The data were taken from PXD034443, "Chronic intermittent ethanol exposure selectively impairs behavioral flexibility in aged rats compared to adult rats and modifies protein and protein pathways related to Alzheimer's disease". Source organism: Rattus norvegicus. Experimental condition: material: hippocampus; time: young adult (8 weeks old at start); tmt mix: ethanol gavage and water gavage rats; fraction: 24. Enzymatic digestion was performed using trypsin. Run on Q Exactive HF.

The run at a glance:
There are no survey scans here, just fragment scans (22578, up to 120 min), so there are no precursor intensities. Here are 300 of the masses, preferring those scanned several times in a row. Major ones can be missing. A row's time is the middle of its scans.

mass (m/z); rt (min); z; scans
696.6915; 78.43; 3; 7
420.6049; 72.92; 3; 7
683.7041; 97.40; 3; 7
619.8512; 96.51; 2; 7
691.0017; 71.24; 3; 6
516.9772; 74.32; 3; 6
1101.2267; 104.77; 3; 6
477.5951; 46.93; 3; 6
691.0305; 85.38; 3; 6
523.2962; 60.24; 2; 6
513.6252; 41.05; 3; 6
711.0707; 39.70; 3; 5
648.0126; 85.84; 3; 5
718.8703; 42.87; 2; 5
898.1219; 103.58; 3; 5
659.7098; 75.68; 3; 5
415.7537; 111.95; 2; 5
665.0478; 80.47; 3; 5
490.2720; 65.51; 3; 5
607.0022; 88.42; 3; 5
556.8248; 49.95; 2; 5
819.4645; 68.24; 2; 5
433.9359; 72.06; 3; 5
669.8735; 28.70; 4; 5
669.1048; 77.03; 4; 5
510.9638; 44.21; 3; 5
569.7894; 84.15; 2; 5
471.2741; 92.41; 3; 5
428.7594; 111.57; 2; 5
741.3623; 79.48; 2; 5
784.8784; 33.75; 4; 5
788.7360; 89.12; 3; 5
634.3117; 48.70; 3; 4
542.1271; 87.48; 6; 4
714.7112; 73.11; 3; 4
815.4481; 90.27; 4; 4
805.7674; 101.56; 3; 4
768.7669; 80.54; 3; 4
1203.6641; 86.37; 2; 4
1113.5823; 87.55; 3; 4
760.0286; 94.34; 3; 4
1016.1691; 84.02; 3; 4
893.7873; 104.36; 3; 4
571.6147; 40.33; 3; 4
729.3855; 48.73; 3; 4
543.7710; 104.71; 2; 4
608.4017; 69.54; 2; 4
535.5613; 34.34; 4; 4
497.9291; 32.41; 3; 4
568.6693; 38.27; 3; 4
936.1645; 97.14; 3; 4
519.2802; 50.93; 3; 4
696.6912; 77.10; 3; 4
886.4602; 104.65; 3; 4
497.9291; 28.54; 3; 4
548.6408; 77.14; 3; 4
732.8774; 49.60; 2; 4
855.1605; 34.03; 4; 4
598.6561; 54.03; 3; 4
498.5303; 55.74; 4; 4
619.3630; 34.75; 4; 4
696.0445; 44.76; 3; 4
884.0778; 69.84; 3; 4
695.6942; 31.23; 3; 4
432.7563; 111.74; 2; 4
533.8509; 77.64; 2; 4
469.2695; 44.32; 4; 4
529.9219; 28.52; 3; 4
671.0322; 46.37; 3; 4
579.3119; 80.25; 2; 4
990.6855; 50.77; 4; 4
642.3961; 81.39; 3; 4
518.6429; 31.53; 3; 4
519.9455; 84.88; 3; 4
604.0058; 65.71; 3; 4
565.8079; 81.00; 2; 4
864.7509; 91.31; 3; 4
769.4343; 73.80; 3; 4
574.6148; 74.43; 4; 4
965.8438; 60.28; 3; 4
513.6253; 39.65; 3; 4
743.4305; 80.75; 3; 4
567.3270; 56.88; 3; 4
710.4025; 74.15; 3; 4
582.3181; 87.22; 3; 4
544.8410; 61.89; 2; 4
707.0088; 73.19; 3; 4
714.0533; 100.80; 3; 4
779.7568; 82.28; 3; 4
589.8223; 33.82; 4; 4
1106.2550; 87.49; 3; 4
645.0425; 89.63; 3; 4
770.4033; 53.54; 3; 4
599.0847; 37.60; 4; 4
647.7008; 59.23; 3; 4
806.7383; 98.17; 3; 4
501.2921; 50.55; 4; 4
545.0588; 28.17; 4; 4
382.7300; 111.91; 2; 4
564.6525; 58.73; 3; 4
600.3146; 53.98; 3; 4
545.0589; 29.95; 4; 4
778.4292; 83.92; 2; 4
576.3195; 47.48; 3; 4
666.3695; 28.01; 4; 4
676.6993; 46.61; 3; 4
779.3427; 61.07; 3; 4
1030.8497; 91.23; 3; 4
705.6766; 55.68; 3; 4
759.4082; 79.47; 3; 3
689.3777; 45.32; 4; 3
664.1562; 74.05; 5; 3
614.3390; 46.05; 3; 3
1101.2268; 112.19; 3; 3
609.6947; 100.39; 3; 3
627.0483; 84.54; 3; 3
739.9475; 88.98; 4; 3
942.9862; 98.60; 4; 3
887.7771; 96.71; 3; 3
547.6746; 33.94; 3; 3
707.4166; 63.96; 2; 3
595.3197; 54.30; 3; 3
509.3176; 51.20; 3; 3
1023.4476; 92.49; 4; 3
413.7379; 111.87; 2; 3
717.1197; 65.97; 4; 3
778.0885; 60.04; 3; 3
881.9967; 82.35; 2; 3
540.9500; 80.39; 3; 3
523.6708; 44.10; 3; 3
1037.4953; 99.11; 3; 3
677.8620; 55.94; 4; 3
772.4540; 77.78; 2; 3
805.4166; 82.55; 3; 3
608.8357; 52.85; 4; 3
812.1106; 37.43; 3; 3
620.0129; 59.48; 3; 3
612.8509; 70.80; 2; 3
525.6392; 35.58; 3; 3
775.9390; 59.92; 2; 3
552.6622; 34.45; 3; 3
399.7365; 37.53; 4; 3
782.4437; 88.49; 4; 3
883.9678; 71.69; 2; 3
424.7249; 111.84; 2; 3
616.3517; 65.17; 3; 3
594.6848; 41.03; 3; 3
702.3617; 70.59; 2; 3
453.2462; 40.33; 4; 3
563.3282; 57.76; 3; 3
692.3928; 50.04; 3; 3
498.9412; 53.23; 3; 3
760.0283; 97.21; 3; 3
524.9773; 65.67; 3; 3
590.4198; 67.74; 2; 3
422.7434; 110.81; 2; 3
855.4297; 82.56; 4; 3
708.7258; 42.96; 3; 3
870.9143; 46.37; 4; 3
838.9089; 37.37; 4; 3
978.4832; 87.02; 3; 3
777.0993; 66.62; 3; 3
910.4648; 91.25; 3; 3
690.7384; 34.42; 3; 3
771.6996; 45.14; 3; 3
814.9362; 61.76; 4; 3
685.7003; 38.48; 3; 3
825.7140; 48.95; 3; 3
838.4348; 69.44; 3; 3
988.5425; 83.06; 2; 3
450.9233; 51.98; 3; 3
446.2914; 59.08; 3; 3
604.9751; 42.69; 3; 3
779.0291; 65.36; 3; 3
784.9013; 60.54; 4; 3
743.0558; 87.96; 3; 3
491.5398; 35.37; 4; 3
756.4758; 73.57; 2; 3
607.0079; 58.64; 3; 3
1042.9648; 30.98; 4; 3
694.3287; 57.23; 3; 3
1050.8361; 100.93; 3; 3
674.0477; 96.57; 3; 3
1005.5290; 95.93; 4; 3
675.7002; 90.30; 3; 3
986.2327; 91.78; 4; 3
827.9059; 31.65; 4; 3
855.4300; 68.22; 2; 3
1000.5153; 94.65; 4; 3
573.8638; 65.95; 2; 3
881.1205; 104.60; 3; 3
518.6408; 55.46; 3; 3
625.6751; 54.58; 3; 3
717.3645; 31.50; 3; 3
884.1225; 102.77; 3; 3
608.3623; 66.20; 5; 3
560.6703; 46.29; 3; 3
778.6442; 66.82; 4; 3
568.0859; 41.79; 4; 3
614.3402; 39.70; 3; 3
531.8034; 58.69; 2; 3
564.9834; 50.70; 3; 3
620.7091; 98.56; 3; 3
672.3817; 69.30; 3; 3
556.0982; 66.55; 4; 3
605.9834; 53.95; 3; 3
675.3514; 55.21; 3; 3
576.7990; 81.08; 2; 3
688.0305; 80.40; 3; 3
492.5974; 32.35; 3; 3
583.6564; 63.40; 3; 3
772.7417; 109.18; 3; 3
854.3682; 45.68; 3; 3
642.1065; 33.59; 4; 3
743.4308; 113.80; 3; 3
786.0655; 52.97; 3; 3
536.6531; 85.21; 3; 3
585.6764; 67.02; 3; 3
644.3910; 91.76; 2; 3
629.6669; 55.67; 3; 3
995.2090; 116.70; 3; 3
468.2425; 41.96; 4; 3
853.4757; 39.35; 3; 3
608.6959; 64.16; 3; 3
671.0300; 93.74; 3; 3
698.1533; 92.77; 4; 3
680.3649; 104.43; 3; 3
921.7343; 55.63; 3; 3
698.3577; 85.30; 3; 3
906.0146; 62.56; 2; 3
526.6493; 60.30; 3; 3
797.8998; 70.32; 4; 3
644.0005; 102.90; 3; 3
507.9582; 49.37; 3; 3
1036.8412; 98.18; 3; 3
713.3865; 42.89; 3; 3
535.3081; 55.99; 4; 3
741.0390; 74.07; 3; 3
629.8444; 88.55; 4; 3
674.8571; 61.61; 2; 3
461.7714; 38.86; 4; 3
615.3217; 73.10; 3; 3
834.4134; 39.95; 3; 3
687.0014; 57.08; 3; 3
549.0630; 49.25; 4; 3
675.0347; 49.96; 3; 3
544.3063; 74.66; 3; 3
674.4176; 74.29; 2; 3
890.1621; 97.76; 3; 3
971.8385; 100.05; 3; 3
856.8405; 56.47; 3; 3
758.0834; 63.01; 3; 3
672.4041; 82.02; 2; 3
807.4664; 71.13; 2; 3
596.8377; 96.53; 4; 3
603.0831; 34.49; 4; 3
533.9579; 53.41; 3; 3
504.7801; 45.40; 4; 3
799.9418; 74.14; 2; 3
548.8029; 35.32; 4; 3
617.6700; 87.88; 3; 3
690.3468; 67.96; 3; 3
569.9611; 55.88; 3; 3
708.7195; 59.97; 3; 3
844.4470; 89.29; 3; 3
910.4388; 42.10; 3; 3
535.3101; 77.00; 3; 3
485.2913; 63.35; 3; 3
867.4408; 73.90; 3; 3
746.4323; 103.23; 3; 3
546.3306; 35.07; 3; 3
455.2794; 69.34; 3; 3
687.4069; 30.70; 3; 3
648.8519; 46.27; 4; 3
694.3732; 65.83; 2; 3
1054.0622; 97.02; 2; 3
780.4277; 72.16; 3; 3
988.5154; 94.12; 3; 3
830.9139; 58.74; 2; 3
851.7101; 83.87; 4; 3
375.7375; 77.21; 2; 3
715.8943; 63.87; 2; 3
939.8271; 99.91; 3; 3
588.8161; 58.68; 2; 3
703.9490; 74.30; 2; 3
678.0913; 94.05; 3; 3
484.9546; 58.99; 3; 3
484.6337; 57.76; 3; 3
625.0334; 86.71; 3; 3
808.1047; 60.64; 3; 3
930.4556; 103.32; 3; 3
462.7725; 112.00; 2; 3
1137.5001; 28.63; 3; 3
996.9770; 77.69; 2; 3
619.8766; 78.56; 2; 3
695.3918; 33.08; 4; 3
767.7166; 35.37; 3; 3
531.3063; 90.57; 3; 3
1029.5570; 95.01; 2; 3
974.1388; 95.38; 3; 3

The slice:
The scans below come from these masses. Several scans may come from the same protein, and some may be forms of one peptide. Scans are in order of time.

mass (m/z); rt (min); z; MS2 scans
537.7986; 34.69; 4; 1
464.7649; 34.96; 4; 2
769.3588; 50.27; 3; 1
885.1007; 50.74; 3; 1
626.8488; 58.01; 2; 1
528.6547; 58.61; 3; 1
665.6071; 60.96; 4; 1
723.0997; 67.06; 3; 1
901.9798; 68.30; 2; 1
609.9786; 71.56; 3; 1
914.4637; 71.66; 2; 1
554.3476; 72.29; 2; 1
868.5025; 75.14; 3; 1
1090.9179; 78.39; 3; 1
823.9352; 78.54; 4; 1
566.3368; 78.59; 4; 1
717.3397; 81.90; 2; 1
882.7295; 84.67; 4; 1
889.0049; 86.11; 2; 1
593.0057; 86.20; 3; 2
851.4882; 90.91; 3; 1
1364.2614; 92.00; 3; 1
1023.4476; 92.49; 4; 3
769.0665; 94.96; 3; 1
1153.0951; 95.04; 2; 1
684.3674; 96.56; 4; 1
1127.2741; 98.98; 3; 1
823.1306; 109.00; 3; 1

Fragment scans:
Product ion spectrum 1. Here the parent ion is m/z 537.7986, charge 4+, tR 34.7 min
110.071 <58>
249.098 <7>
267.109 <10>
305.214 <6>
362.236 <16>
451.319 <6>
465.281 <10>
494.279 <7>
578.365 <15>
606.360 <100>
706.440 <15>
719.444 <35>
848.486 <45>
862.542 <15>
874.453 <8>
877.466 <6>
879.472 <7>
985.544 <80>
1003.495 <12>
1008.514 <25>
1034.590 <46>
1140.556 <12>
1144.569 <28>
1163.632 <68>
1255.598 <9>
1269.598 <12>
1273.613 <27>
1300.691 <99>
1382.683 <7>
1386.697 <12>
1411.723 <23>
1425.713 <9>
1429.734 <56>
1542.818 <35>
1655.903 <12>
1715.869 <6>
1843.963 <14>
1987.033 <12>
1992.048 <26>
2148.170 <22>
Rank 1: [TMTpro]-GMIIEHEGDRPASK[TMTpro]
ID confidence: 0.99
From: Sodium/calcium exchanger 1 (Slc8a1, Q01728)
Labelled peaks: 451.319: y1, 706.440: y4, 862.542: y5, 1034.590: y7, 1163.632: y8, 1300.691: y9, 1429.734: y10, 1542.818: y11, 1655.903: y12, 362.236: b1, 606.360: b3, 719.444: b4, 848.486: b5, 985.544: b6, 1411.723: y10-H2O, 1425.713: b10-NH3, 465.281: a2, 578.365: a3, 2148.170: parent, 249.098: EH-H2O internal, 267.109: EH internal, 110.071: H immonium, 305.214: intact tag

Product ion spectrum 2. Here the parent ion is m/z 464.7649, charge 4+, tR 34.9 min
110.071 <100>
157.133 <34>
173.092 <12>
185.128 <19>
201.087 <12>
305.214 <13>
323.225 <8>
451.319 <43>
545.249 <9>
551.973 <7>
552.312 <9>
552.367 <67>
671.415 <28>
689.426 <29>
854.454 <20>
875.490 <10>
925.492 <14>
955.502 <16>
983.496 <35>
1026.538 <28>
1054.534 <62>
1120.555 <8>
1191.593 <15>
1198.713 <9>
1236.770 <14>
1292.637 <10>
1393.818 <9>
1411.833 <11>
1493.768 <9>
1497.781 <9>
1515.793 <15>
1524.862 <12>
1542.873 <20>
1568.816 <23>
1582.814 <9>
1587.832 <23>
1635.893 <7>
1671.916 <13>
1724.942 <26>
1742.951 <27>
Rank 1: IAEMGRPILGEHTK[TMTpro]
ID confidence: 0.99
From: Sodium/calcium exchanger 1 (Slc8a1, Q01728)
Labelled peaks: 451.319: y1, 552.367: y2, 689.426: y3, 875.490: y5, 1198.713: y8, 1411.833: y10, 1542.873: y11, 1671.916: y12, 1742.951: y13, 185.128: b2, 671.415: y3-H2O, 1393.818: y10-H2O, 1524.862: y11-H2O, 1724.942: y13-H2O, 157.133: a2, 173.092: AE-CO internal, 201.087: AE internal, 110.071: H immonium, 305.214: intact tag

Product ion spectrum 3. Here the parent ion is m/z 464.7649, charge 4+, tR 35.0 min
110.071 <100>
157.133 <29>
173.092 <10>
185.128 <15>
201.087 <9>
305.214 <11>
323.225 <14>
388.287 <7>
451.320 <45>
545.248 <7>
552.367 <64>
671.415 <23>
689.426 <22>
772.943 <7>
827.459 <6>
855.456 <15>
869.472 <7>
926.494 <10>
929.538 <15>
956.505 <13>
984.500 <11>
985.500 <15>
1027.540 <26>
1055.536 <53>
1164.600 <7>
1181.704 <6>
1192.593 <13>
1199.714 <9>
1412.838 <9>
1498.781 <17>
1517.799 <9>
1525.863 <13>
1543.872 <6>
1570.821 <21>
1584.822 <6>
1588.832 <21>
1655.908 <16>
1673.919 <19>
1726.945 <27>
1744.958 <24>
The same precursor as scan 2 and at about the same time. Shared peaks include scan 2's b2, y1, y2 and y3.
Rank 1: IAEMGRPILGEHTK[TMTpro]
ID confidence: 0.75
From: Sodium/calcium exchanger 1 (Slc8a1, Q01728), if the peptide is right
Labelled peaks: 451.320: y1, 552.367: y2, 689.426: y3, 185.128: b2, 671.415: y3-H2O, 1181.704: y8-NH3, 1525.863: y11-NH3, 827.459: y12-H2O²⁺, 157.133: a2, 173.092: AE-CO internal, 201.087: AE internal, 110.071: H immonium, 305.214: intact tag

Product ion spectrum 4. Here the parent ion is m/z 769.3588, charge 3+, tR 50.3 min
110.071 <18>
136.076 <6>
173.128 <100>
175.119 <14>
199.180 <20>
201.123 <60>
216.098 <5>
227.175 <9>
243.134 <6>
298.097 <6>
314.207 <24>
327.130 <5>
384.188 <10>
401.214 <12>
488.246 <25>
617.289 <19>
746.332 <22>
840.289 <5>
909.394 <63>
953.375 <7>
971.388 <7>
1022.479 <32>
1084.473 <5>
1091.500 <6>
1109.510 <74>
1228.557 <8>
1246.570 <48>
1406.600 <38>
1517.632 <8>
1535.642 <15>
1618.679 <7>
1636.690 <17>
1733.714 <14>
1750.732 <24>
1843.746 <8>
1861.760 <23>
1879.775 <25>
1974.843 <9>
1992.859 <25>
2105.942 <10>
Rank 1: SLLLENTEC[Carbamidomethyl]HSIYEESPER
ID confidence: 0.99
From: WD repeat domain 47 (Wdr47, G3V9M3)
Labelled peaks: 175.119: y1, 401.214: y3, 488.246: y4, 617.289: y5, 746.332: y6, 909.394: y7, 1022.479: y8, 1109.510: y9, 1246.570: y10, 1406.600: y11, 1535.642: y12, 1636.690: y13, 1750.732: y14, 1879.775: y15, 1992.859: y16, 2105.942: y17, 201.123: b2, 314.207: b3, 384.188: y3-NH3, 1091.500: y9-H2O, 1228.557: y10-H2O, 1517.632: y12-H2O, 1618.679: y13-H2O, 1733.714: y14-NH3, 1861.760: y15-H2O, 1974.843: y16-H2O, 173.128: a2, 199.180: LL-CO internal, 216.098: NT internal, 227.175: LL internal, 243.134: LE internal, 298.097: C[Carbamidomethyl]H internal, 110.071: H immonium, 136.076: Y immonium

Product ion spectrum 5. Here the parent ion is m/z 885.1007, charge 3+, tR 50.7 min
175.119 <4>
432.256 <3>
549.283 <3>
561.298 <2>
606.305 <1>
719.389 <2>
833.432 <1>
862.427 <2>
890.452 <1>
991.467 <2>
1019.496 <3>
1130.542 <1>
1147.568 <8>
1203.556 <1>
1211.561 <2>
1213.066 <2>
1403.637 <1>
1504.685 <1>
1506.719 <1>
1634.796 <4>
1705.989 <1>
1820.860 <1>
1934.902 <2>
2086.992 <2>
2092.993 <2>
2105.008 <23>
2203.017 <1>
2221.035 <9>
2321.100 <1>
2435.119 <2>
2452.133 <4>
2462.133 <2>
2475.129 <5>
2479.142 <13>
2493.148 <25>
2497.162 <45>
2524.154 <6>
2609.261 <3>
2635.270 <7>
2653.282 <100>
Rank 1: [TMTpro]-EN[Deamidated]GINGELTSADRETAEEVSAR
ID confidence: 0.98
From: Microtubule-associated protein 2 (Map2, P15146)
Labelled peaks: 175.119: y1, 432.256: y4, 561.298: y5, 862.427: y8, 991.467: y9, 1147.568: y10, 1634.796: y15, 1820.860: y17, 1934.902: y18, 2105.008: y20, 549.283: b2, 606.305: b3, 719.389: b4, 833.432: b5, 890.452: b6, 1019.496: b7, 1506.719: b12, 2092.993: b17, 2321.100: b19, 1130.542: y10-NH3, 1403.637: y13-NH3, 1504.685: y14-NH3, 2086.992: y20-H2O, 2203.017: y21-NH3, 2462.133: b21-NH3, 2653.282: parent

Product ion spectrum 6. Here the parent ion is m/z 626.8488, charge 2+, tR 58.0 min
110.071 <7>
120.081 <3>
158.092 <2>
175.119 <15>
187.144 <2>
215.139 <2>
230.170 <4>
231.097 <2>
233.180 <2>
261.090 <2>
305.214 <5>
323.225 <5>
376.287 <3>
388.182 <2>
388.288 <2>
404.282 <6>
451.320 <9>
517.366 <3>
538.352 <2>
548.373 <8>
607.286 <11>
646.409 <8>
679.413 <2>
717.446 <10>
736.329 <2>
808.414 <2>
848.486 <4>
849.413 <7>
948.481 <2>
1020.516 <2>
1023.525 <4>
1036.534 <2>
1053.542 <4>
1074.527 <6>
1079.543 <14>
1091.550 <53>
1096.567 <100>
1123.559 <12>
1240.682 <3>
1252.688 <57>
Rank 1: [TMTpro]-VLEAMTER
ID confidence: 0.99
From: Protein diaphanous homolog 1 (Diaph1, F1M775)
Labelled peaks: 175.119: y1, 607.286: y5, 736.329: y6, 849.413: y7, 404.282: b1, 517.366: b2, 646.409: b3, 717.446: b4, 848.486: b5, 158.092: y1-NH3, 388.182: y3-NH3, 376.287: a1, 1252.688: parent, 305.214: intact tag

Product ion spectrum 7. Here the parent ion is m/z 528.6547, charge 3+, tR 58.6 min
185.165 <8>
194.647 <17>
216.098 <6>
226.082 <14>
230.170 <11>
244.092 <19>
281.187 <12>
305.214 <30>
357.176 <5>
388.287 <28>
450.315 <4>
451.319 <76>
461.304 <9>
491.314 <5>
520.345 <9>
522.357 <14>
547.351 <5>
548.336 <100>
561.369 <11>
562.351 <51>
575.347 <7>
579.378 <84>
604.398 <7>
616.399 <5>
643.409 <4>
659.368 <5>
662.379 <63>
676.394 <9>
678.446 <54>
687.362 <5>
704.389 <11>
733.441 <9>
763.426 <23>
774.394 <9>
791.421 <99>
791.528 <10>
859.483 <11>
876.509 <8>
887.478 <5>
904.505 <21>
Rank 1: [TMTpro]-VSIEETVAK[TMTpro]
ID confidence: 0.90
From: Microtubule-associated protein 2 (Map2, P15146)
Labelled peaks: 451.319: y1, 522.357: y2, 491.314: b2, 604.398: b3, 733.441: b4, 305.214: intact tag

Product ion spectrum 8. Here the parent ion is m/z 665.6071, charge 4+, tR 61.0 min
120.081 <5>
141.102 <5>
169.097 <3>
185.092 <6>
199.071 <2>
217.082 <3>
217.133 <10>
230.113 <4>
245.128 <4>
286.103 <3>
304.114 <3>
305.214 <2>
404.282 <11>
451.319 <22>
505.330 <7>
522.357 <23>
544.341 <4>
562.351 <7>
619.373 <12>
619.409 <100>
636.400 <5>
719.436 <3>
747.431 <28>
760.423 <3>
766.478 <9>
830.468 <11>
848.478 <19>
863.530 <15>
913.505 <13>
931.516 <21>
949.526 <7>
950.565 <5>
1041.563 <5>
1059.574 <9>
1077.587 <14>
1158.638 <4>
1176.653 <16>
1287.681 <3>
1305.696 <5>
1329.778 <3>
Rank 1: [TMTpro]-VTGGQTTQVETSSESPFPAK[TMTpro]
ID confidence: 0.99
From: Microtubule-associated protein 2 (Map2, P15146)
Labelled peaks: 451.319: y1, 522.357: y2, 619.409: y3, 766.478: y4, 863.530: y5, 950.565: y6, 404.282: b1, 505.330: b2, 562.351: b3, 619.373: b4, 747.431: b5, 848.478: b6, 949.526: b7, 1077.587: b8, 1176.653: b9, 1305.696: b10, 544.341: b3-H2O, 830.468: b6-H2O, 931.516: b7-H2O, 1059.574: b8-H2O, 1158.638: b9-H2O, 1287.681: b10-H2O, 719.436: a5, 141.102: PA-CO internal, 169.097: PA internal, 185.092: SP internal, 199.071: SE-H2O internal, 217.082: SE internal, 217.133: PF-CO internal, 230.113: QT internal, 245.128: PF internal, 286.103: SSE-H2O internal, 304.114: SSE internal, 120.081: F immonium, 305.214: intact tag

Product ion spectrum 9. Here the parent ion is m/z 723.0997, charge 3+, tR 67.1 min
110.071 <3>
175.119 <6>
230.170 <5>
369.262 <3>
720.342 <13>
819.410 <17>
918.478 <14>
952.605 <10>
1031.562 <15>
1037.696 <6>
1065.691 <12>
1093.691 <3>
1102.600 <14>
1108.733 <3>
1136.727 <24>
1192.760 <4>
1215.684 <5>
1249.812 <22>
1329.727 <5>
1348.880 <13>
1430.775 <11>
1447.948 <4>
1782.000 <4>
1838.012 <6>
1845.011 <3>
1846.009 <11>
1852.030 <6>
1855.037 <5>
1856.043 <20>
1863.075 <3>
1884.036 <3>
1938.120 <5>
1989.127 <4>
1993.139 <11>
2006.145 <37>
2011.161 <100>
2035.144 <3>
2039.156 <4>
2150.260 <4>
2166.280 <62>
Rank 1: [TMTpro]-K[TMTpro]TNLALVVGTNSWR
ID confidence: 0.99
From: Sodium/calcium exchanger 1 (Slc8a1, Q01728)
Labelled peaks: 175.119: y1, 720.342: y6, 819.410: y7, 918.478: y8, 1031.562: y9, 1102.600: y10, 1215.684: y11, 1329.727: y12, 1430.775: y13, 369.262: b1²⁺, 952.605: b3, 1065.691: b4, 1136.727: b5, 1249.812: b6, 1348.880: b7, 1447.948: b8, 1037.696: a4, 1108.733: a5

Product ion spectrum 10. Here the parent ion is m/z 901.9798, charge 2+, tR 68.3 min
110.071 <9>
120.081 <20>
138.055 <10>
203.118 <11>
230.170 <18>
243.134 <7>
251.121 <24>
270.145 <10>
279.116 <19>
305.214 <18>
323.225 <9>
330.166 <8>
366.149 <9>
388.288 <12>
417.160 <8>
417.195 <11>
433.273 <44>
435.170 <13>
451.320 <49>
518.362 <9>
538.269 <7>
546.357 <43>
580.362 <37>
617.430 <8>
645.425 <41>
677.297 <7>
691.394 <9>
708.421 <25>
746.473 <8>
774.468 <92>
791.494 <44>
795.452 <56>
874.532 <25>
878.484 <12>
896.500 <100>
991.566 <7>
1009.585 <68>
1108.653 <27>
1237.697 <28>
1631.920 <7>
Rank 1: FMSSIEVITSQEK[TMTpro]
ID confidence: 0.99
From: Sodium/calcium exchanger 1 (Slc8a1, Q01728)
Labelled peaks: 451.320: y1, 580.362: y2, 708.421: y3, 795.452: y4, 896.500: y5, 1009.585: y6, 1108.653: y7, 1237.697: y8, 279.116: b2, 366.149: b3, 691.394: y3-NH3, 878.484: y5-H2O, 991.566: y6-H2O, 435.170: b4-H2O, 677.297: b6-H2O, 251.121: a2, 243.134: IE internal, 330.166: SIE internal, 417.195: SSIE internal, 120.081: F immonium, 305.214: intact tag

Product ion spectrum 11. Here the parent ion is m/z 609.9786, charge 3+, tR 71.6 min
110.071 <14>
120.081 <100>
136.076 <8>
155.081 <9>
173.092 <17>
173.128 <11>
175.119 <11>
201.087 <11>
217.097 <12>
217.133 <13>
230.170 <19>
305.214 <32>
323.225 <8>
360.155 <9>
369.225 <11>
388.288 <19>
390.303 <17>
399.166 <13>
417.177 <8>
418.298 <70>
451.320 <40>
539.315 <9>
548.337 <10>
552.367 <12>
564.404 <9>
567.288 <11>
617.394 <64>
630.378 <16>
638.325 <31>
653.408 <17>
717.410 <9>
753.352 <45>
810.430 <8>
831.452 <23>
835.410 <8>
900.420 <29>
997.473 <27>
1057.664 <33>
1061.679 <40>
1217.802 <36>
Rank 1: [TMTpro]-IPDSNPFDATAGYR
ID confidence: 0.99
From: Rab11 family-interacting protein 2 (Rab11fip2, A0A8I6A8W0)
Labelled peaks: 175.119: y1, 567.288: y5, 638.325: y6, 753.352: y7, 900.420: y8, 997.473: y9, 418.298: b1, 630.378: b3, 717.410: b4, 831.452: b5, 390.303: a1, 155.081: AT-H2O internal, 173.092: AT internal, 360.155: PFD internal, 120.081: F immonium, 136.076: Y immonium, 305.214: intact tag

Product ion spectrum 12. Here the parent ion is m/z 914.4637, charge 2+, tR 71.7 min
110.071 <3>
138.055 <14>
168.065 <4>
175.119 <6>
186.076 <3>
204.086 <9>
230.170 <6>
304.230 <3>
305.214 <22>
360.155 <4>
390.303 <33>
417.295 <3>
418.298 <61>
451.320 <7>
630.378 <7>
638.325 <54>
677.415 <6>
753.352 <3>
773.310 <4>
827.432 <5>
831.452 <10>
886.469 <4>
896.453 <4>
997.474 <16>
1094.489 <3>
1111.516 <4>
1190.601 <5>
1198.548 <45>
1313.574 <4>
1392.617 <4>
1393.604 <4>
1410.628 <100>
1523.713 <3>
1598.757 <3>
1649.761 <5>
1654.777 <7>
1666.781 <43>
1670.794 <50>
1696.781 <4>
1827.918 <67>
The same neutral mass as scan 11, in a different charge state and at about the same time. The peaks in common include scan 11's b1, b3, b5, y1, y6, y7 and y9.
Rank 1: [TMTpro]-IPDSNPFDATAGYR
ID confidence: 0.99
From: Rab11 family-interacting protein 2 (Rab11fip2, A0A8I6A8W0)
Labelled peaks: 175.119: y1, 638.325: y6, 753.352: y7, 997.474: y9, 1111.516: y10, 1198.548: y11, 1313.574: y12, 1410.628: y13, 418.298: b1, 630.378: b3, 831.452: b5, 1190.601: b8, 1094.489: y10-NH3, 1392.617: y13-H2O, 1393.604: y13-NH3, 390.303: a1, 1827.918: parent, 360.155: PFD internal, 305.214: intact tag

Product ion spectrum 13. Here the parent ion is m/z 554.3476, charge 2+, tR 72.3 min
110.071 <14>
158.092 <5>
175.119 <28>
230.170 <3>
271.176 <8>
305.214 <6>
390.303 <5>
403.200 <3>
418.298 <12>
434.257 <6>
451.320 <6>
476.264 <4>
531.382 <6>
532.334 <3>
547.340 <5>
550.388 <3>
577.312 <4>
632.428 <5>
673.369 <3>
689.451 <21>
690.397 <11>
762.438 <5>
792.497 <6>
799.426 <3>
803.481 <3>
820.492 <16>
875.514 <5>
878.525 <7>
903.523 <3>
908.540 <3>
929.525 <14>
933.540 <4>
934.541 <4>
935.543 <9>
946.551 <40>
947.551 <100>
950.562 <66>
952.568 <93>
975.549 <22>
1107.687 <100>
Rank 1: [TMTpro]-ILTGMLR
ID confidence: 0.99
From: Vesicle transport through interaction with t-SNAREs homolog 1A (Vti1a, Q9JI51)
Labelled peaks: 175.119: y1, 476.264: y4, 577.312: y5, 690.397: y6, 418.298: b1, 531.382: b2, 632.428: b3, 689.451: b4, 820.492: b5, 158.092: y1-NH3, 271.176: y2-NH3, 673.369: y6-NH3, 390.303: a1, 792.497: a5, 1107.687: parent, 305.214: intact tag

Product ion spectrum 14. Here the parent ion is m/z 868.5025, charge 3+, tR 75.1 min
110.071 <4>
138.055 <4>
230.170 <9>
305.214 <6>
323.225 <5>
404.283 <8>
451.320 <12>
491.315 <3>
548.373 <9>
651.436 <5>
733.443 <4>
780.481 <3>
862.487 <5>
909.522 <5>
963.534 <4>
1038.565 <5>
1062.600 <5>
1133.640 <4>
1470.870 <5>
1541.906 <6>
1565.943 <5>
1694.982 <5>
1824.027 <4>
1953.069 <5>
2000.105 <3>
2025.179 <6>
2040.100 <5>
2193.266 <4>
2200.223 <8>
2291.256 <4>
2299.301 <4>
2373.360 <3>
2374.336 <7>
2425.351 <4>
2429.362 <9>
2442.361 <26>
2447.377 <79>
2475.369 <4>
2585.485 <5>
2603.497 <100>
Against scan 7, the neutral mass is about 1019.54 Da heavier. Recurring here: scan 7's b2, b4 and y1. Moved by the same mass: scan 7's y2 to 1541.906 (y8 here).
Rank 1: [TMTpro]-VSIEETVAK[TMTpro]EEESLK[TMTpro]
ID confidence: 0.99
From: Microtubule-associated protein 2 (Map2, P15146)
Labelled peaks: 451.320: y1, 651.436: y3, 780.481: y4, 909.522: y5, 1038.565: y6, 1470.870: y7, 1541.906: y8, 2000.105: y12, 2200.223: y14, 404.283: b1, 491.315: b2, 733.443: b4, 862.487: b5, 963.534: b6, 1062.600: b7, 1133.640: b8, 1565.943: b9, 1694.982: b10, 1824.027: b11, 1953.069: b12, 2040.100: b13, 2603.497: parent, 305.214: intact tag

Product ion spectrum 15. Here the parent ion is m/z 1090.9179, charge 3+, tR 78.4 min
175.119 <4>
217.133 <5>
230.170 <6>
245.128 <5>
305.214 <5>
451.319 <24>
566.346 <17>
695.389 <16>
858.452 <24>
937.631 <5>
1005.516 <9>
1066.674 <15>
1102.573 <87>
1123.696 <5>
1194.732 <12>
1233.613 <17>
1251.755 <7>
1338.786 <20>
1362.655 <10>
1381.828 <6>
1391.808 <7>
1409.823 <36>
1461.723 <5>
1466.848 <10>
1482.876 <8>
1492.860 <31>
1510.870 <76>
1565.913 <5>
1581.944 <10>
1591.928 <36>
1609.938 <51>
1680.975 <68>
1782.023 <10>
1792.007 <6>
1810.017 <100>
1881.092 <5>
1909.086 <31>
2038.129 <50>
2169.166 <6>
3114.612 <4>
Rank 1: [TMTpro]-SK[TMTpro]LEGAGSATVAEVEMPFYEDK[TMTpro]
ID confidence: 0.99
From: Microtubule-associated protein 2 (Map2, P15146)
Labelled peaks: 451.319: y1, 566.346: y2, 695.389: y3, 858.452: y4, 1005.516: y5, 1102.573: y6, 1233.613: y7, 1362.655: y8, 1461.723: y9, 937.631: b3, 1066.674: b4, 1123.696: b5, 1194.732: b6, 1251.755: b7, 1338.786: b8, 1409.823: b9, 1510.870: b10, 1609.938: b11, 1680.975: b12, 1810.017: b13, 1909.086: b14, 2038.129: b15, 2169.166: b16, 1391.808: b9-H2O, 1492.860: b10-H2O, 1591.928: b11-H2O, 1792.007: b13-H2O, 1381.828: a9, 1482.876: a10, 1581.944: a11, 1782.023: a13, 1881.092: a14, 217.133: PF-CO internal, 245.128: PF internal, 305.214: intact tag

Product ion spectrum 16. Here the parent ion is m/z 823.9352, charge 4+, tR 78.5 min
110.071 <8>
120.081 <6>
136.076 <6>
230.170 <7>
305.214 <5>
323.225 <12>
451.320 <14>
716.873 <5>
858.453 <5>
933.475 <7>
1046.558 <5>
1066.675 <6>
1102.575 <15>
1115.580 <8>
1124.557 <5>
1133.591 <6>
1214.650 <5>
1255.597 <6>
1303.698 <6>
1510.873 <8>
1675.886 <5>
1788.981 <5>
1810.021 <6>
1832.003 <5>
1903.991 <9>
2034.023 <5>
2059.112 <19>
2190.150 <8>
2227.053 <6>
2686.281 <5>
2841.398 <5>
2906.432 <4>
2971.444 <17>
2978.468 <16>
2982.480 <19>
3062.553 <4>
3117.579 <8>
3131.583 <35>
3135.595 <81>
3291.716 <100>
Rank 1: [TMTpro]-SK[TMTpro]LEGAGSATVAEVEMPFYEDK[TMTpro], carrying a sodium ion in place of a proton (+21.982 Da) at an undetermined site
ID confidence: 0.40
From: Microtubule-associated protein 2 (Map2, P15146), if the peptide is right
Labelled peaks: 451.320: y1, 858.453: y4, 1102.575: y6, 2227.053: y18, 1066.675: b4, 1510.873: b10, 1832.003: b13, 120.081: F immonium, 136.076: Y immonium, 305.214: intact tag

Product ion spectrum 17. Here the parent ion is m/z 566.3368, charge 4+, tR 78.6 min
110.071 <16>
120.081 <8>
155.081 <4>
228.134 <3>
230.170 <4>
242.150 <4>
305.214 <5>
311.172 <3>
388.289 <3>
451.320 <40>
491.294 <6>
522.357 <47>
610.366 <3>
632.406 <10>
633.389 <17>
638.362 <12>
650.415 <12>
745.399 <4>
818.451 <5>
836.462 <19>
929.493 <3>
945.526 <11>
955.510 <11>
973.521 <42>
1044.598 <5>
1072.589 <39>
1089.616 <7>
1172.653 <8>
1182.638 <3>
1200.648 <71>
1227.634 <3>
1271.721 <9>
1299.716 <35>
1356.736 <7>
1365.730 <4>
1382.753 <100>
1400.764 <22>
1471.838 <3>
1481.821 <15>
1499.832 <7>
Rank 1: [TMTpro]-WFPTHVQVTVLQAK[TMTpro]
ID confidence: 0.99
From: Rab11 family-interacting protein 2 (Rab11fip2, A0A8I6A8W0)
Labelled peaks: 451.320: y1, 522.357: y2, 650.415: y3, 491.294: b1, 638.362: b2, 836.462: b4, 973.521: b5, 1072.589: b6, 1200.648: b7, 1299.716: b8, 1400.764: b9, 1499.832: b10, 632.406: y3-H2O, 633.389: y3-NH3, 818.451: b4-H2O, 955.510: b5-H2O, 1182.638: b7-H2O, 1382.753: b9-H2O, 1481.821: b10-H2O, 610.366: a2, 945.526: a5, 1044.598: a6, 1172.653: a7, 1271.721: a8, 1471.838: a10, 228.134: VQ internal, 242.150: LQ internal, 110.071: H immonium, 120.081: F immonium, 305.214: intact tag

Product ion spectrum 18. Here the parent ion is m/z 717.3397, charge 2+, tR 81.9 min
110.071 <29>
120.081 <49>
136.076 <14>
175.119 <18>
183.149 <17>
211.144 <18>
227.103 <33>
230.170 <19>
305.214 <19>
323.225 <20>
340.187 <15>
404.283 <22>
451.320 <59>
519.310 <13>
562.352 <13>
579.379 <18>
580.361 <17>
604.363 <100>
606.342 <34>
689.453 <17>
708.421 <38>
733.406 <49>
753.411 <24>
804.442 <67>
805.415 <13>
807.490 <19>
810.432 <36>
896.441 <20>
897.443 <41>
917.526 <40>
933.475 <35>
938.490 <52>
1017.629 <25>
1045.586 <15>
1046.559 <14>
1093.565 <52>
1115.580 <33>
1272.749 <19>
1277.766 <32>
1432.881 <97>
Rank 1: [TMTpro]-VSDFGQMASGM
ID confidence: 0.98
From: Microtubule-associated protein 2 (Map2, P15146)
Labelled peaks: 404.283: b1, 606.342: b3, 753.411: b4, 810.432: b5, 938.490: b6, 120.081: F immonium, 305.214: intact tag

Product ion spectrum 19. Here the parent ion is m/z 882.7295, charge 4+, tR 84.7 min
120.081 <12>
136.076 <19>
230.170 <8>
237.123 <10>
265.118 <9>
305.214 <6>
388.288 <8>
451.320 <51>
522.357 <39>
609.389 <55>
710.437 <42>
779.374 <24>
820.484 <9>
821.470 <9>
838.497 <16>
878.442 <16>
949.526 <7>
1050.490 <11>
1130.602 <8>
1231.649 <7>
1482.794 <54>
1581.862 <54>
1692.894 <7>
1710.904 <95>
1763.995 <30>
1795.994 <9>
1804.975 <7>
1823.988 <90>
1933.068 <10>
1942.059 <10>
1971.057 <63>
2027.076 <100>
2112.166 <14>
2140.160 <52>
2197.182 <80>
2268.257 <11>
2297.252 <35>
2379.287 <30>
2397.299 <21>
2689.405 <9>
Rank 1: [TMTpro]-ESEEVGDK[TMTpro]VELFGLGVTYEQTSAK[TMTpro]
ID confidence: 0.99
From: Microtubule-associated protein 2 (Map2, P15146)
Labelled peaks: 451.320: y1, 522.357: y2, 609.389: y3, 710.437: y4, 838.497: y5, 1130.602: y7, 1231.649: y8, 779.374: b4, 878.442: b5, 1050.490: b7, 1482.794: b8, 1581.862: b9, 1710.904: b10, 1823.988: b11, 1971.057: b12, 2297.252: b16, 820.484: y5-H2O, 821.470: y5-NH3, 949.526: y6-H2O, 1692.894: b10-H2O, 1795.994: a11, 237.123: TY-CO internal, 265.118: TY internal, 120.081: F immonium, 136.076: Y immonium, 305.214: intact tag

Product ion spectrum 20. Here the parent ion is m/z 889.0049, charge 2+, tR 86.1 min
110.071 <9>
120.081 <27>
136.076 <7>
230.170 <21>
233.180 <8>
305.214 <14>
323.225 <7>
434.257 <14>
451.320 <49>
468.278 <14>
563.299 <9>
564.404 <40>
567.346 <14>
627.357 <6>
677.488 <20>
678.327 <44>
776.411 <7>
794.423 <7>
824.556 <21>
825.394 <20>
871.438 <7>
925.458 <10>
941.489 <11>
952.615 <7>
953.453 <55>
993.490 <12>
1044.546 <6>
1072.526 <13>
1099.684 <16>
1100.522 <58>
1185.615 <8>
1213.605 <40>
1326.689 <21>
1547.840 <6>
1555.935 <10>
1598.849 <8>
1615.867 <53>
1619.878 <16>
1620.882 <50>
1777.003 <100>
Rank 1: [TMTpro]-EEDFQFILK[TMTpro]
ID confidence: 0.99
From: HID1 domain containing (Hid1, D4A0C3)
Labelled peaks: 451.320: y1, 564.404: y2, 677.488: y3, 824.556: y4, 952.615: y5, 1099.684: y6, 434.257: b1, 563.299: b2, 678.327: b3, 825.394: b4, 953.453: b5, 1100.522: b6, 1213.605: b7, 1326.689: b8, 925.458: a5, 1072.526: a6, 1185.615: a7, 1777.003: parent, 120.081: F immonium, 305.214: intact tag

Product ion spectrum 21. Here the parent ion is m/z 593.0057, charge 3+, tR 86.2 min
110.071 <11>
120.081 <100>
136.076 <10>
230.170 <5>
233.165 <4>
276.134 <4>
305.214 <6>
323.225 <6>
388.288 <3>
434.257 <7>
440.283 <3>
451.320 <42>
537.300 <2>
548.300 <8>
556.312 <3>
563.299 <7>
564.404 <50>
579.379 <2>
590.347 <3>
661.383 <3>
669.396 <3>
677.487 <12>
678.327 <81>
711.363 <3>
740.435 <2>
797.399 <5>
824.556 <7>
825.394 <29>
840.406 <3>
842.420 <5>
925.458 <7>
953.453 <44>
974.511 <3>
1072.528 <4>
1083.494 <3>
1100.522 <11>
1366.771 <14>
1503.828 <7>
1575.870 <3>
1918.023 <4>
The same neutral mass as scan 20, in a different charge state and at about the same time. Shared peaks include that scan's b3, b4, b5, b6, y1, y2, y3 and y4.
Rank 1: [TMTpro]-EEDFQFILK[TMTpro]
ID confidence: 0.99
From: HID1 domain containing (Hid1, D4A0C3)
Labelled peaks: 451.320: y1, 564.404: y2, 677.487: y3, 824.556: y4, 434.257: b1, 563.299: b2, 678.327: b3, 825.394: b4, 953.453: b5, 1100.522: b6, 1083.494: b6-NH3, 797.399: a4, 925.458: a5, 1072.528: a6, 276.134: FQ internal, 120.081: F immonium, 305.214: intact tag

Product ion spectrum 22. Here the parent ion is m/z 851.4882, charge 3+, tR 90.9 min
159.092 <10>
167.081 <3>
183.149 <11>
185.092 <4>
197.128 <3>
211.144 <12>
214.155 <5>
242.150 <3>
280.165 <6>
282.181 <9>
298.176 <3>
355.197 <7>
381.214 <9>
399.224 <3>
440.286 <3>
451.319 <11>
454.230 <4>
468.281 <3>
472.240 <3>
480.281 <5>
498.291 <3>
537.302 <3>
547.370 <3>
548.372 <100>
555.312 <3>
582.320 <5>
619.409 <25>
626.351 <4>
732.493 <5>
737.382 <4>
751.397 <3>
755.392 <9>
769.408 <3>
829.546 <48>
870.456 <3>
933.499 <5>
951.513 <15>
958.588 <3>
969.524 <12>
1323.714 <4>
Rank 1: QITEPSITVPSIGLSAEPLAPK[TMTpro]
ID confidence: 0.99
From: Microtubule-associated protein 2 (Map2, P15146)
Labelled peaks: 451.319: y1, 548.372: y2, 619.409: y3, 732.493: y4, 829.546: y5, 958.588: y6, 242.150: b2, 472.240: b4, 769.408: b7, 870.456: b8, 969.524: b9, 1323.714: b13, 454.230: b4-H2O, 751.397: b7-H2O, 951.513: b9-H2O, 214.155: a2, 167.081: PS-H2O internal, 183.149: PL-CO internal, 185.092: PS internal, 197.128: VP internal, 211.144: PL internal, 280.165: PSI-H2O internal, 282.181: PLA internal, 298.176: PSI internal, 355.197: PSIG internal, 399.224: PSIT internal, 468.281: PSIGL internal, 498.291: PSITV internal, 555.312: PSIGLS internal

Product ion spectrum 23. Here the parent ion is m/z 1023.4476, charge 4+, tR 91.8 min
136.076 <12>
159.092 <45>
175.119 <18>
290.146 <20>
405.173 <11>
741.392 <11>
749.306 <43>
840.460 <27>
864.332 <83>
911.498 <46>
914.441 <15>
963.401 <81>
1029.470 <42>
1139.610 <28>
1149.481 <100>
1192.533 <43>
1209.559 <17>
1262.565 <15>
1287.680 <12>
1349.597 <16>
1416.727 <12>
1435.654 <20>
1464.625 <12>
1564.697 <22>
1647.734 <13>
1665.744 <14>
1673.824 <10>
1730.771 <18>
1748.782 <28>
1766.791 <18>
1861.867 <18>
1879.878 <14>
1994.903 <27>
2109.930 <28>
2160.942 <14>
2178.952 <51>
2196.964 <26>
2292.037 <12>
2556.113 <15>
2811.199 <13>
Rank 1: TETYDDYK[TMTpro]DETTIDDSIMDADSLWVDTQDDDR
ID confidence: 0.99
From: Microtubule-associated protein 2 (Map2, P15146)
Labelled peaks: 175.119: y1, 290.146: y2, 405.173: y3, 749.306: y6, 864.332: y7, 963.401: y8, 1149.481: y9, 1262.565: y10, 1349.597: y11, 1464.625: y12, 1435.654: b9, 1564.697: b10, 1665.744: b11, 1766.791: b12, 1879.878: b13, 1994.903: b14, 2109.930: b15, 2196.964: b16, 2556.113: b19, 1647.734: b11-H2O, 1748.782: b12-H2O, 1861.867: b13-H2O, 2178.952: b16-H2O, 2292.037: b17-H2O, 2811.199: b22-H2O, 136.076: Y immonium, 159.092: W immonium

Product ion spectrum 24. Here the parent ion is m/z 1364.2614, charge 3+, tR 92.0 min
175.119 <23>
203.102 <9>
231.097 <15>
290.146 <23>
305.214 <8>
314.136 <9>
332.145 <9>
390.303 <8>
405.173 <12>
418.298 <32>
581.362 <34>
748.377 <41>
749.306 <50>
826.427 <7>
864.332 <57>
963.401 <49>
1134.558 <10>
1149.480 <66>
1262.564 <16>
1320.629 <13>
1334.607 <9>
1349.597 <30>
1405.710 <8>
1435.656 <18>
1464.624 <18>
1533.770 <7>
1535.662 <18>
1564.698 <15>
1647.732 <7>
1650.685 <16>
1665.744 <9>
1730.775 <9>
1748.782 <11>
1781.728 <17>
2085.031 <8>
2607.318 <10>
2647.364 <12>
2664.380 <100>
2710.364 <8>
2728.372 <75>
The same neutral mass as scan 23, in a different charge state and at about the same time. Recurring here: that scan's y3, y6, y7, y8, y9, y10, y11 and y12.
Rank 1: TETYDDYK[TMTpro]DETTIDDSIMDADSLWVDTQDDDR
ID confidence: 0.99
From: Microtubule-associated protein 2 (Map2, P15146)
Labelled peaks: 175.119: y1, 290.146: y2, 405.173: y3, 749.306: y6, 864.332: y7, 963.401: y8, 1149.480: y9, 1262.564: y10, 1349.597: y11, 1464.624: y12, 1535.662: y13, 1650.685: y14, 1781.728: y15, 231.097: b2, 332.145: b3, 1320.629: b8, 1435.656: b9, 1564.698: b10, 1665.744: b11, 314.136: b3-H2O, 1647.732: b11-H2O, 1748.782: b12-H2O, 203.102: a2, 826.427: DDYK[TMTpro] internal, 305.214: intact tag

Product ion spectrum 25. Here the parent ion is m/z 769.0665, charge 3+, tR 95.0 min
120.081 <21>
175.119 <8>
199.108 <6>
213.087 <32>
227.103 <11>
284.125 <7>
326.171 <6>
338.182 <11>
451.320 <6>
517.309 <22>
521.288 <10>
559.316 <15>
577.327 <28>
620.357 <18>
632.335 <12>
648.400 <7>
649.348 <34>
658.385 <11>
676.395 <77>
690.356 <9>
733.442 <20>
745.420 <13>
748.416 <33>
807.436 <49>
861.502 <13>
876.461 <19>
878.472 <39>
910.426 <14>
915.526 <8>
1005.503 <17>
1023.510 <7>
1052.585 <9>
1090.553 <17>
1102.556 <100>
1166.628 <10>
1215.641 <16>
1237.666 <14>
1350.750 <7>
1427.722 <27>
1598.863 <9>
Rank 1: [TMTpro]-NGTVMAPDLPEMLDLAGTR
ID confidence: 0.99
From: Microtubule-associated protein 2 (Map2, P15146)
Labelled peaks: 175.119: y1, 517.309: y5, 632.335: y6, 745.420: y7, 876.461: y8, 1005.503: y9, 1102.556: y10, 1215.641: y11, 1427.722: y13, 577.327: b3, 676.395: b4, 807.436: b5, 878.472: b6, 1090.553: b8, 559.316: b3-H2O, 658.385: b4-H2O, 648.400: a4, 199.108: PE-CO internal, 213.087: PD internal, 227.103: PE internal, 284.125: APD internal, 326.171: PDL internal

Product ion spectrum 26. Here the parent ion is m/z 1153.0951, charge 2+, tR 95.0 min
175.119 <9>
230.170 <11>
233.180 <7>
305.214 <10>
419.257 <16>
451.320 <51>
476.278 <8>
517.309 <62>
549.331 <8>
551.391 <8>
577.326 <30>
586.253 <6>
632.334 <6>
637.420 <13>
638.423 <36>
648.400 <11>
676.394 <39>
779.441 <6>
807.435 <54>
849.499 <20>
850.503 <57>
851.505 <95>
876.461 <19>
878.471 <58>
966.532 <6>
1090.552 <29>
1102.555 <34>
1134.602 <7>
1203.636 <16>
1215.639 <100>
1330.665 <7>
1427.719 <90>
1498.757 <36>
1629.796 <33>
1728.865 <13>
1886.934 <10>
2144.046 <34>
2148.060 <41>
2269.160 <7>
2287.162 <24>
The same neutral mass as scan 25, in a different charge state and at about the same time. Recurring here: that scan's b8, y1, y5, y6, y8, y10, y11 and y13.
Rank 1: [TMTpro]-NGTVMAPDLPEMLDLAGTR
ID confidence: 0.99
From: Microtubule-associated protein 2 (Map2, P15146)
Labelled peaks: 175.119: y1, 517.309: y5, 632.334: y6, 876.461: y8, 1102.555: y10, 1215.639: y11, 1330.665: y12, 1427.719: y13, 1498.757: y14, 1629.796: y15, 1728.865: y16, 1886.934: y18, 419.257: b1, 476.278: b2, 577.326: b3, 676.394: b4, 807.435: b5, 878.471: b6, 1090.552: b8, 1203.636: b9, 549.331: a3, 648.400: a4, 779.441: a5, 586.253: PEMLD internal, 305.214: intact tag

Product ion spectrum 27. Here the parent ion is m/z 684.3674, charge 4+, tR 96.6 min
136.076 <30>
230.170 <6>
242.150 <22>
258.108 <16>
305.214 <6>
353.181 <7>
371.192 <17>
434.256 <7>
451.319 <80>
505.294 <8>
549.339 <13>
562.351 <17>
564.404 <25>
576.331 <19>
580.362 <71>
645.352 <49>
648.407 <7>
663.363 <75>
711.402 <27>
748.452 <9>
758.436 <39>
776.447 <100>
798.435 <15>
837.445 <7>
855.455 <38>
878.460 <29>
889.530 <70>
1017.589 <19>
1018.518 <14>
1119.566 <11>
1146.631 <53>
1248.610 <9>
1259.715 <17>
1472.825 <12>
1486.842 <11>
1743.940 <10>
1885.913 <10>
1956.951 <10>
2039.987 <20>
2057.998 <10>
Rank 1: [TMTpro]-EAASILQELQVETYGSMEK[TMTpro]
ID confidence: 0.99
From: 26S proteasome non-ATPase regulatory subunit 12 (Psmd12, Q5XIC6)
Labelled peaks: 451.319: y1, 580.362: y2, 711.402: y3, 798.435: y4, 855.455: y5, 1018.518: y6, 1119.566: y7, 1248.610: y8, 434.256: b1, 505.294: b2, 576.331: b3, 663.363: b4, 776.447: b5, 889.530: b6, 1017.589: b7, 1146.631: b8, 1259.715: b9, 1486.842: b11, 562.351: y2-H2O, 837.445: y5-H2O, 645.352: b4-H2O, 758.436: b5-H2O, 748.452: a5, 242.150: LQ internal, 258.108: QE internal, 353.181: LQE-H2O internal, 371.192: LQE internal, 136.076: Y immonium, 305.214: intact tag

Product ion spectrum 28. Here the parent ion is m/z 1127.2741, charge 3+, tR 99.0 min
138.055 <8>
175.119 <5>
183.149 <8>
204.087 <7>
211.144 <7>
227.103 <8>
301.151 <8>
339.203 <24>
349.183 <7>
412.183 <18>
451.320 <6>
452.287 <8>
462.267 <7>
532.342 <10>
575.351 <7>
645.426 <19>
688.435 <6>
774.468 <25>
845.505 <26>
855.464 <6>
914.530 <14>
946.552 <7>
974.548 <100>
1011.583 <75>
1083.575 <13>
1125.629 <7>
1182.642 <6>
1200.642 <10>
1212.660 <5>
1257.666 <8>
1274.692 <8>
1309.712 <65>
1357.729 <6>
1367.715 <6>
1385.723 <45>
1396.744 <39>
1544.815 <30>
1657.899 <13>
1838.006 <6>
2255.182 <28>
Rank 1: [TMTpro]-NLIEAEPEGQPLQLFSPSNPPEIIISSR
ID confidence: 0.99
From: Small conductance calcium-activated potassium channel protein 3 (Kcnn3, P70605)
Labelled peaks: 175.119: y1, 349.183: y3, 462.267: y4, 575.351: y5, 688.435: y6, 914.530: y8, 1011.583: y9, 1125.629: y10, 1212.660: y11, 1309.712: y12, 1396.744: y13, 532.342: b2, 645.426: b3, 774.468: b4, 845.505: b5, 974.548: b6, 1200.642: b8, 1257.666: b9, 1385.723: b10, 2255.182: b18, 1182.642: b8-H2O, 1367.715: b10-H2O, 946.552: a6, 1357.729: a10, 183.149: PL-CO internal, 211.144: PL internal, 227.103: EP internal, 339.203: QPL internal, 412.183: PEGQ internal, 452.287: PLQL internal

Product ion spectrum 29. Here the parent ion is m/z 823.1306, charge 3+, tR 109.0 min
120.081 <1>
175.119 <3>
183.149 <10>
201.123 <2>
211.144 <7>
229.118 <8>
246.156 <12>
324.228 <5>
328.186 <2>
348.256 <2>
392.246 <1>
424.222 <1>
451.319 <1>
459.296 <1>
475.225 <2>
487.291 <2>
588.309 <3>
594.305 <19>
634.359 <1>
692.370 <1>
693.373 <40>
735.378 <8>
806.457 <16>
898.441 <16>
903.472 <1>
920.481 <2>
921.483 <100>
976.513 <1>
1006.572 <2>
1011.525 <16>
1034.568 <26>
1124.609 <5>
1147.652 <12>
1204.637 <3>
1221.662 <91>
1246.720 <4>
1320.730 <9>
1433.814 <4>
Rank 1: [TMTpro]-SSDVLDILVPILYFLNDAR
ID confidence: 0.99
From: HID1 domain containing (Hid1, D4A0C3)
Labelled peaks: 175.119: y1, 246.156: y2, 475.225: y4, 588.309: y5, 735.378: y6, 898.441: y7, 1011.525: y8, 1124.609: y9, 1221.662: y10, 1320.730: y11, 1433.814: y12, 392.246: b1, 594.305: b3, 693.373: b4, 806.457: b5, 921.483: b6, 1034.568: b7, 1147.652: b8, 1246.720: b9, 1204.637: y10-NH3, 903.472: b6-H2O, 1006.572: a7, 183.149: PI-CO internal, 201.123: LD-CO internal, 211.144: PI internal, 229.118: LD internal, 324.228: PIL internal, 328.186: DVL internal, 424.222: LYF internal, 487.291: PILY internal, 634.359: PILYF internal, 120.081: F immonium

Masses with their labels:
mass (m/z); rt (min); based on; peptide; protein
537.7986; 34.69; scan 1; [TMTpro]-GMIIEHEGDRPASK[TMTpro]; Slc8a1
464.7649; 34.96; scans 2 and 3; IAEMGRPILGEHTK[TMTpro]; Slc8a1
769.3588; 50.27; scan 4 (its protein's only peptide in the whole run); SLLLENTEC[Carbamidomethyl]HSIYEESPER; Wdr47 (rests on one peptide)
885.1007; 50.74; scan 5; [TMTpro]-EN[Deamidated]GINGELTSADRETAEEVSAR; Map2
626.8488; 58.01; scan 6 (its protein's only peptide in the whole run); [TMTpro]-VLEAMTER; Diaph1 (rests on one peptide)
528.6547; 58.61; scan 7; [TMTpro]-VSIEETVAK[TMTpro]; Map2
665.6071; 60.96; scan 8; [TMTpro]-VTGGQTTQVETSSESPFPAK[TMTpro]; Map2
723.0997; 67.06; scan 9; [TMTpro]-K[TMTpro]TNLALVVGTNSWR; Slc8a1
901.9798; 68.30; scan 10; FMSSIEVITSQEK[TMTpro]; Slc8a1
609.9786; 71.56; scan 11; [TMTpro]-IPDSNPFDATAGYR; Rab11fip2
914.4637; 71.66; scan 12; [TMTpro]-IPDSNPFDATAGYR; Rab11fip2
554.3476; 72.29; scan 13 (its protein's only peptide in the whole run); [TMTpro]-ILTGMLR; Vti1a (rests on one peptide)
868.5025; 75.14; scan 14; [TMTpro]-VSIEETVAK[TMTpro]EEESLK[TMTpro]; Map2
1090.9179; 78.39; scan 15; [TMTpro]-SK[TMTpro]LEGAGSATVAEVEMPFYEDK[TMTpro]; Map2
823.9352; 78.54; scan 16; [TMTpro]-SK[TMTpro]LEGAGSATVAEVEMPFYEDK[TMTpro] + a sodium ion in place of a proton (+21.982 Da) (site open) (only a guess); Map2, if the peptide is right
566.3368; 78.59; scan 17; [TMTpro]-WFPTHVQVTVLQAK[TMTpro]; Rab11fip2
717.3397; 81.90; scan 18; [TMTpro]-VSDFGQMASGM; Map2
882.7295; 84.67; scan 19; [TMTpro]-ESEEVGDK[TMTpro]VELFGLGVTYEQTSAK[TMTpro]; Map2
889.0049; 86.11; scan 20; [TMTpro]-EEDFQFILK[TMTpro]; Hid1
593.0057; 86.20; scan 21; [TMTpro]-EEDFQFILK[TMTpro]; Hid1
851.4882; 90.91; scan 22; QITEPSITVPSIGLSAEPLAPK[TMTpro]; Map2
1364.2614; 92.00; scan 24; TETYDDYK[TMTpro]DETTIDDSIMDADSLWVDTQDDDR; Map2
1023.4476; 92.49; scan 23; TETYDDYK[TMTpro]DETTIDDSIMDADSLWVDTQDDDR; Map2
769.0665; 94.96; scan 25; [TMTpro]-NGTVMAPDLPEMLDLAGTR; Map2
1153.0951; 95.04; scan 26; [TMTpro]-NGTVMAPDLPEMLDLAGTR; Map2
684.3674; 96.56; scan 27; [TMTpro]-EAASILQELQVETYGSMEK[TMTpro]; Psmd12
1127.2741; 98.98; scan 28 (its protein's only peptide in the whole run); [TMTpro]-NLIEAEPEGQPLQLFSPSNPPEIIISSR; Kcnn3 (rests on one peptide)
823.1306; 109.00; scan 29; [TMTpro]-SSDVLDILVPILYFLNDAR; Hid1

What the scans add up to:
- Scans 1, 2, 9 and 10: 4 peptides of Sodium/calcium exchanger 1 (Slc8a1, Q01728). These scans cover residues 96-108, 270-283, 696-709 and 730-743 of its 971 residues. Scan 3 may belong here too.
- Scans 5, 7, 8, 14, 15, 18, 19, 22, 23, 24, 25 and 26: 10 peptides of Microtubule-associated protein 2 (Map2, P15146). These scans cover residues 72-93, 239-260, 448-462, 545-566, 778-797, 802-820, 982-1005, 1057-1067 and 1372-1403 of its 1861 residues. Scan 16 may belong here too.
- Scans 11, 12 and 17: 2 peptides of Rab11 family-interacting protein 2 (Rab11fip2, A0A8I6A8W0). These scans cover residues 10-23 and 436-449 of its 557 residues.
- Scans 20, 21 and 29: 2 peptides of HID1 domain containing (Hid1, D4A0C3). These scans cover residues 335-343 and 392-410 of its 788 residues.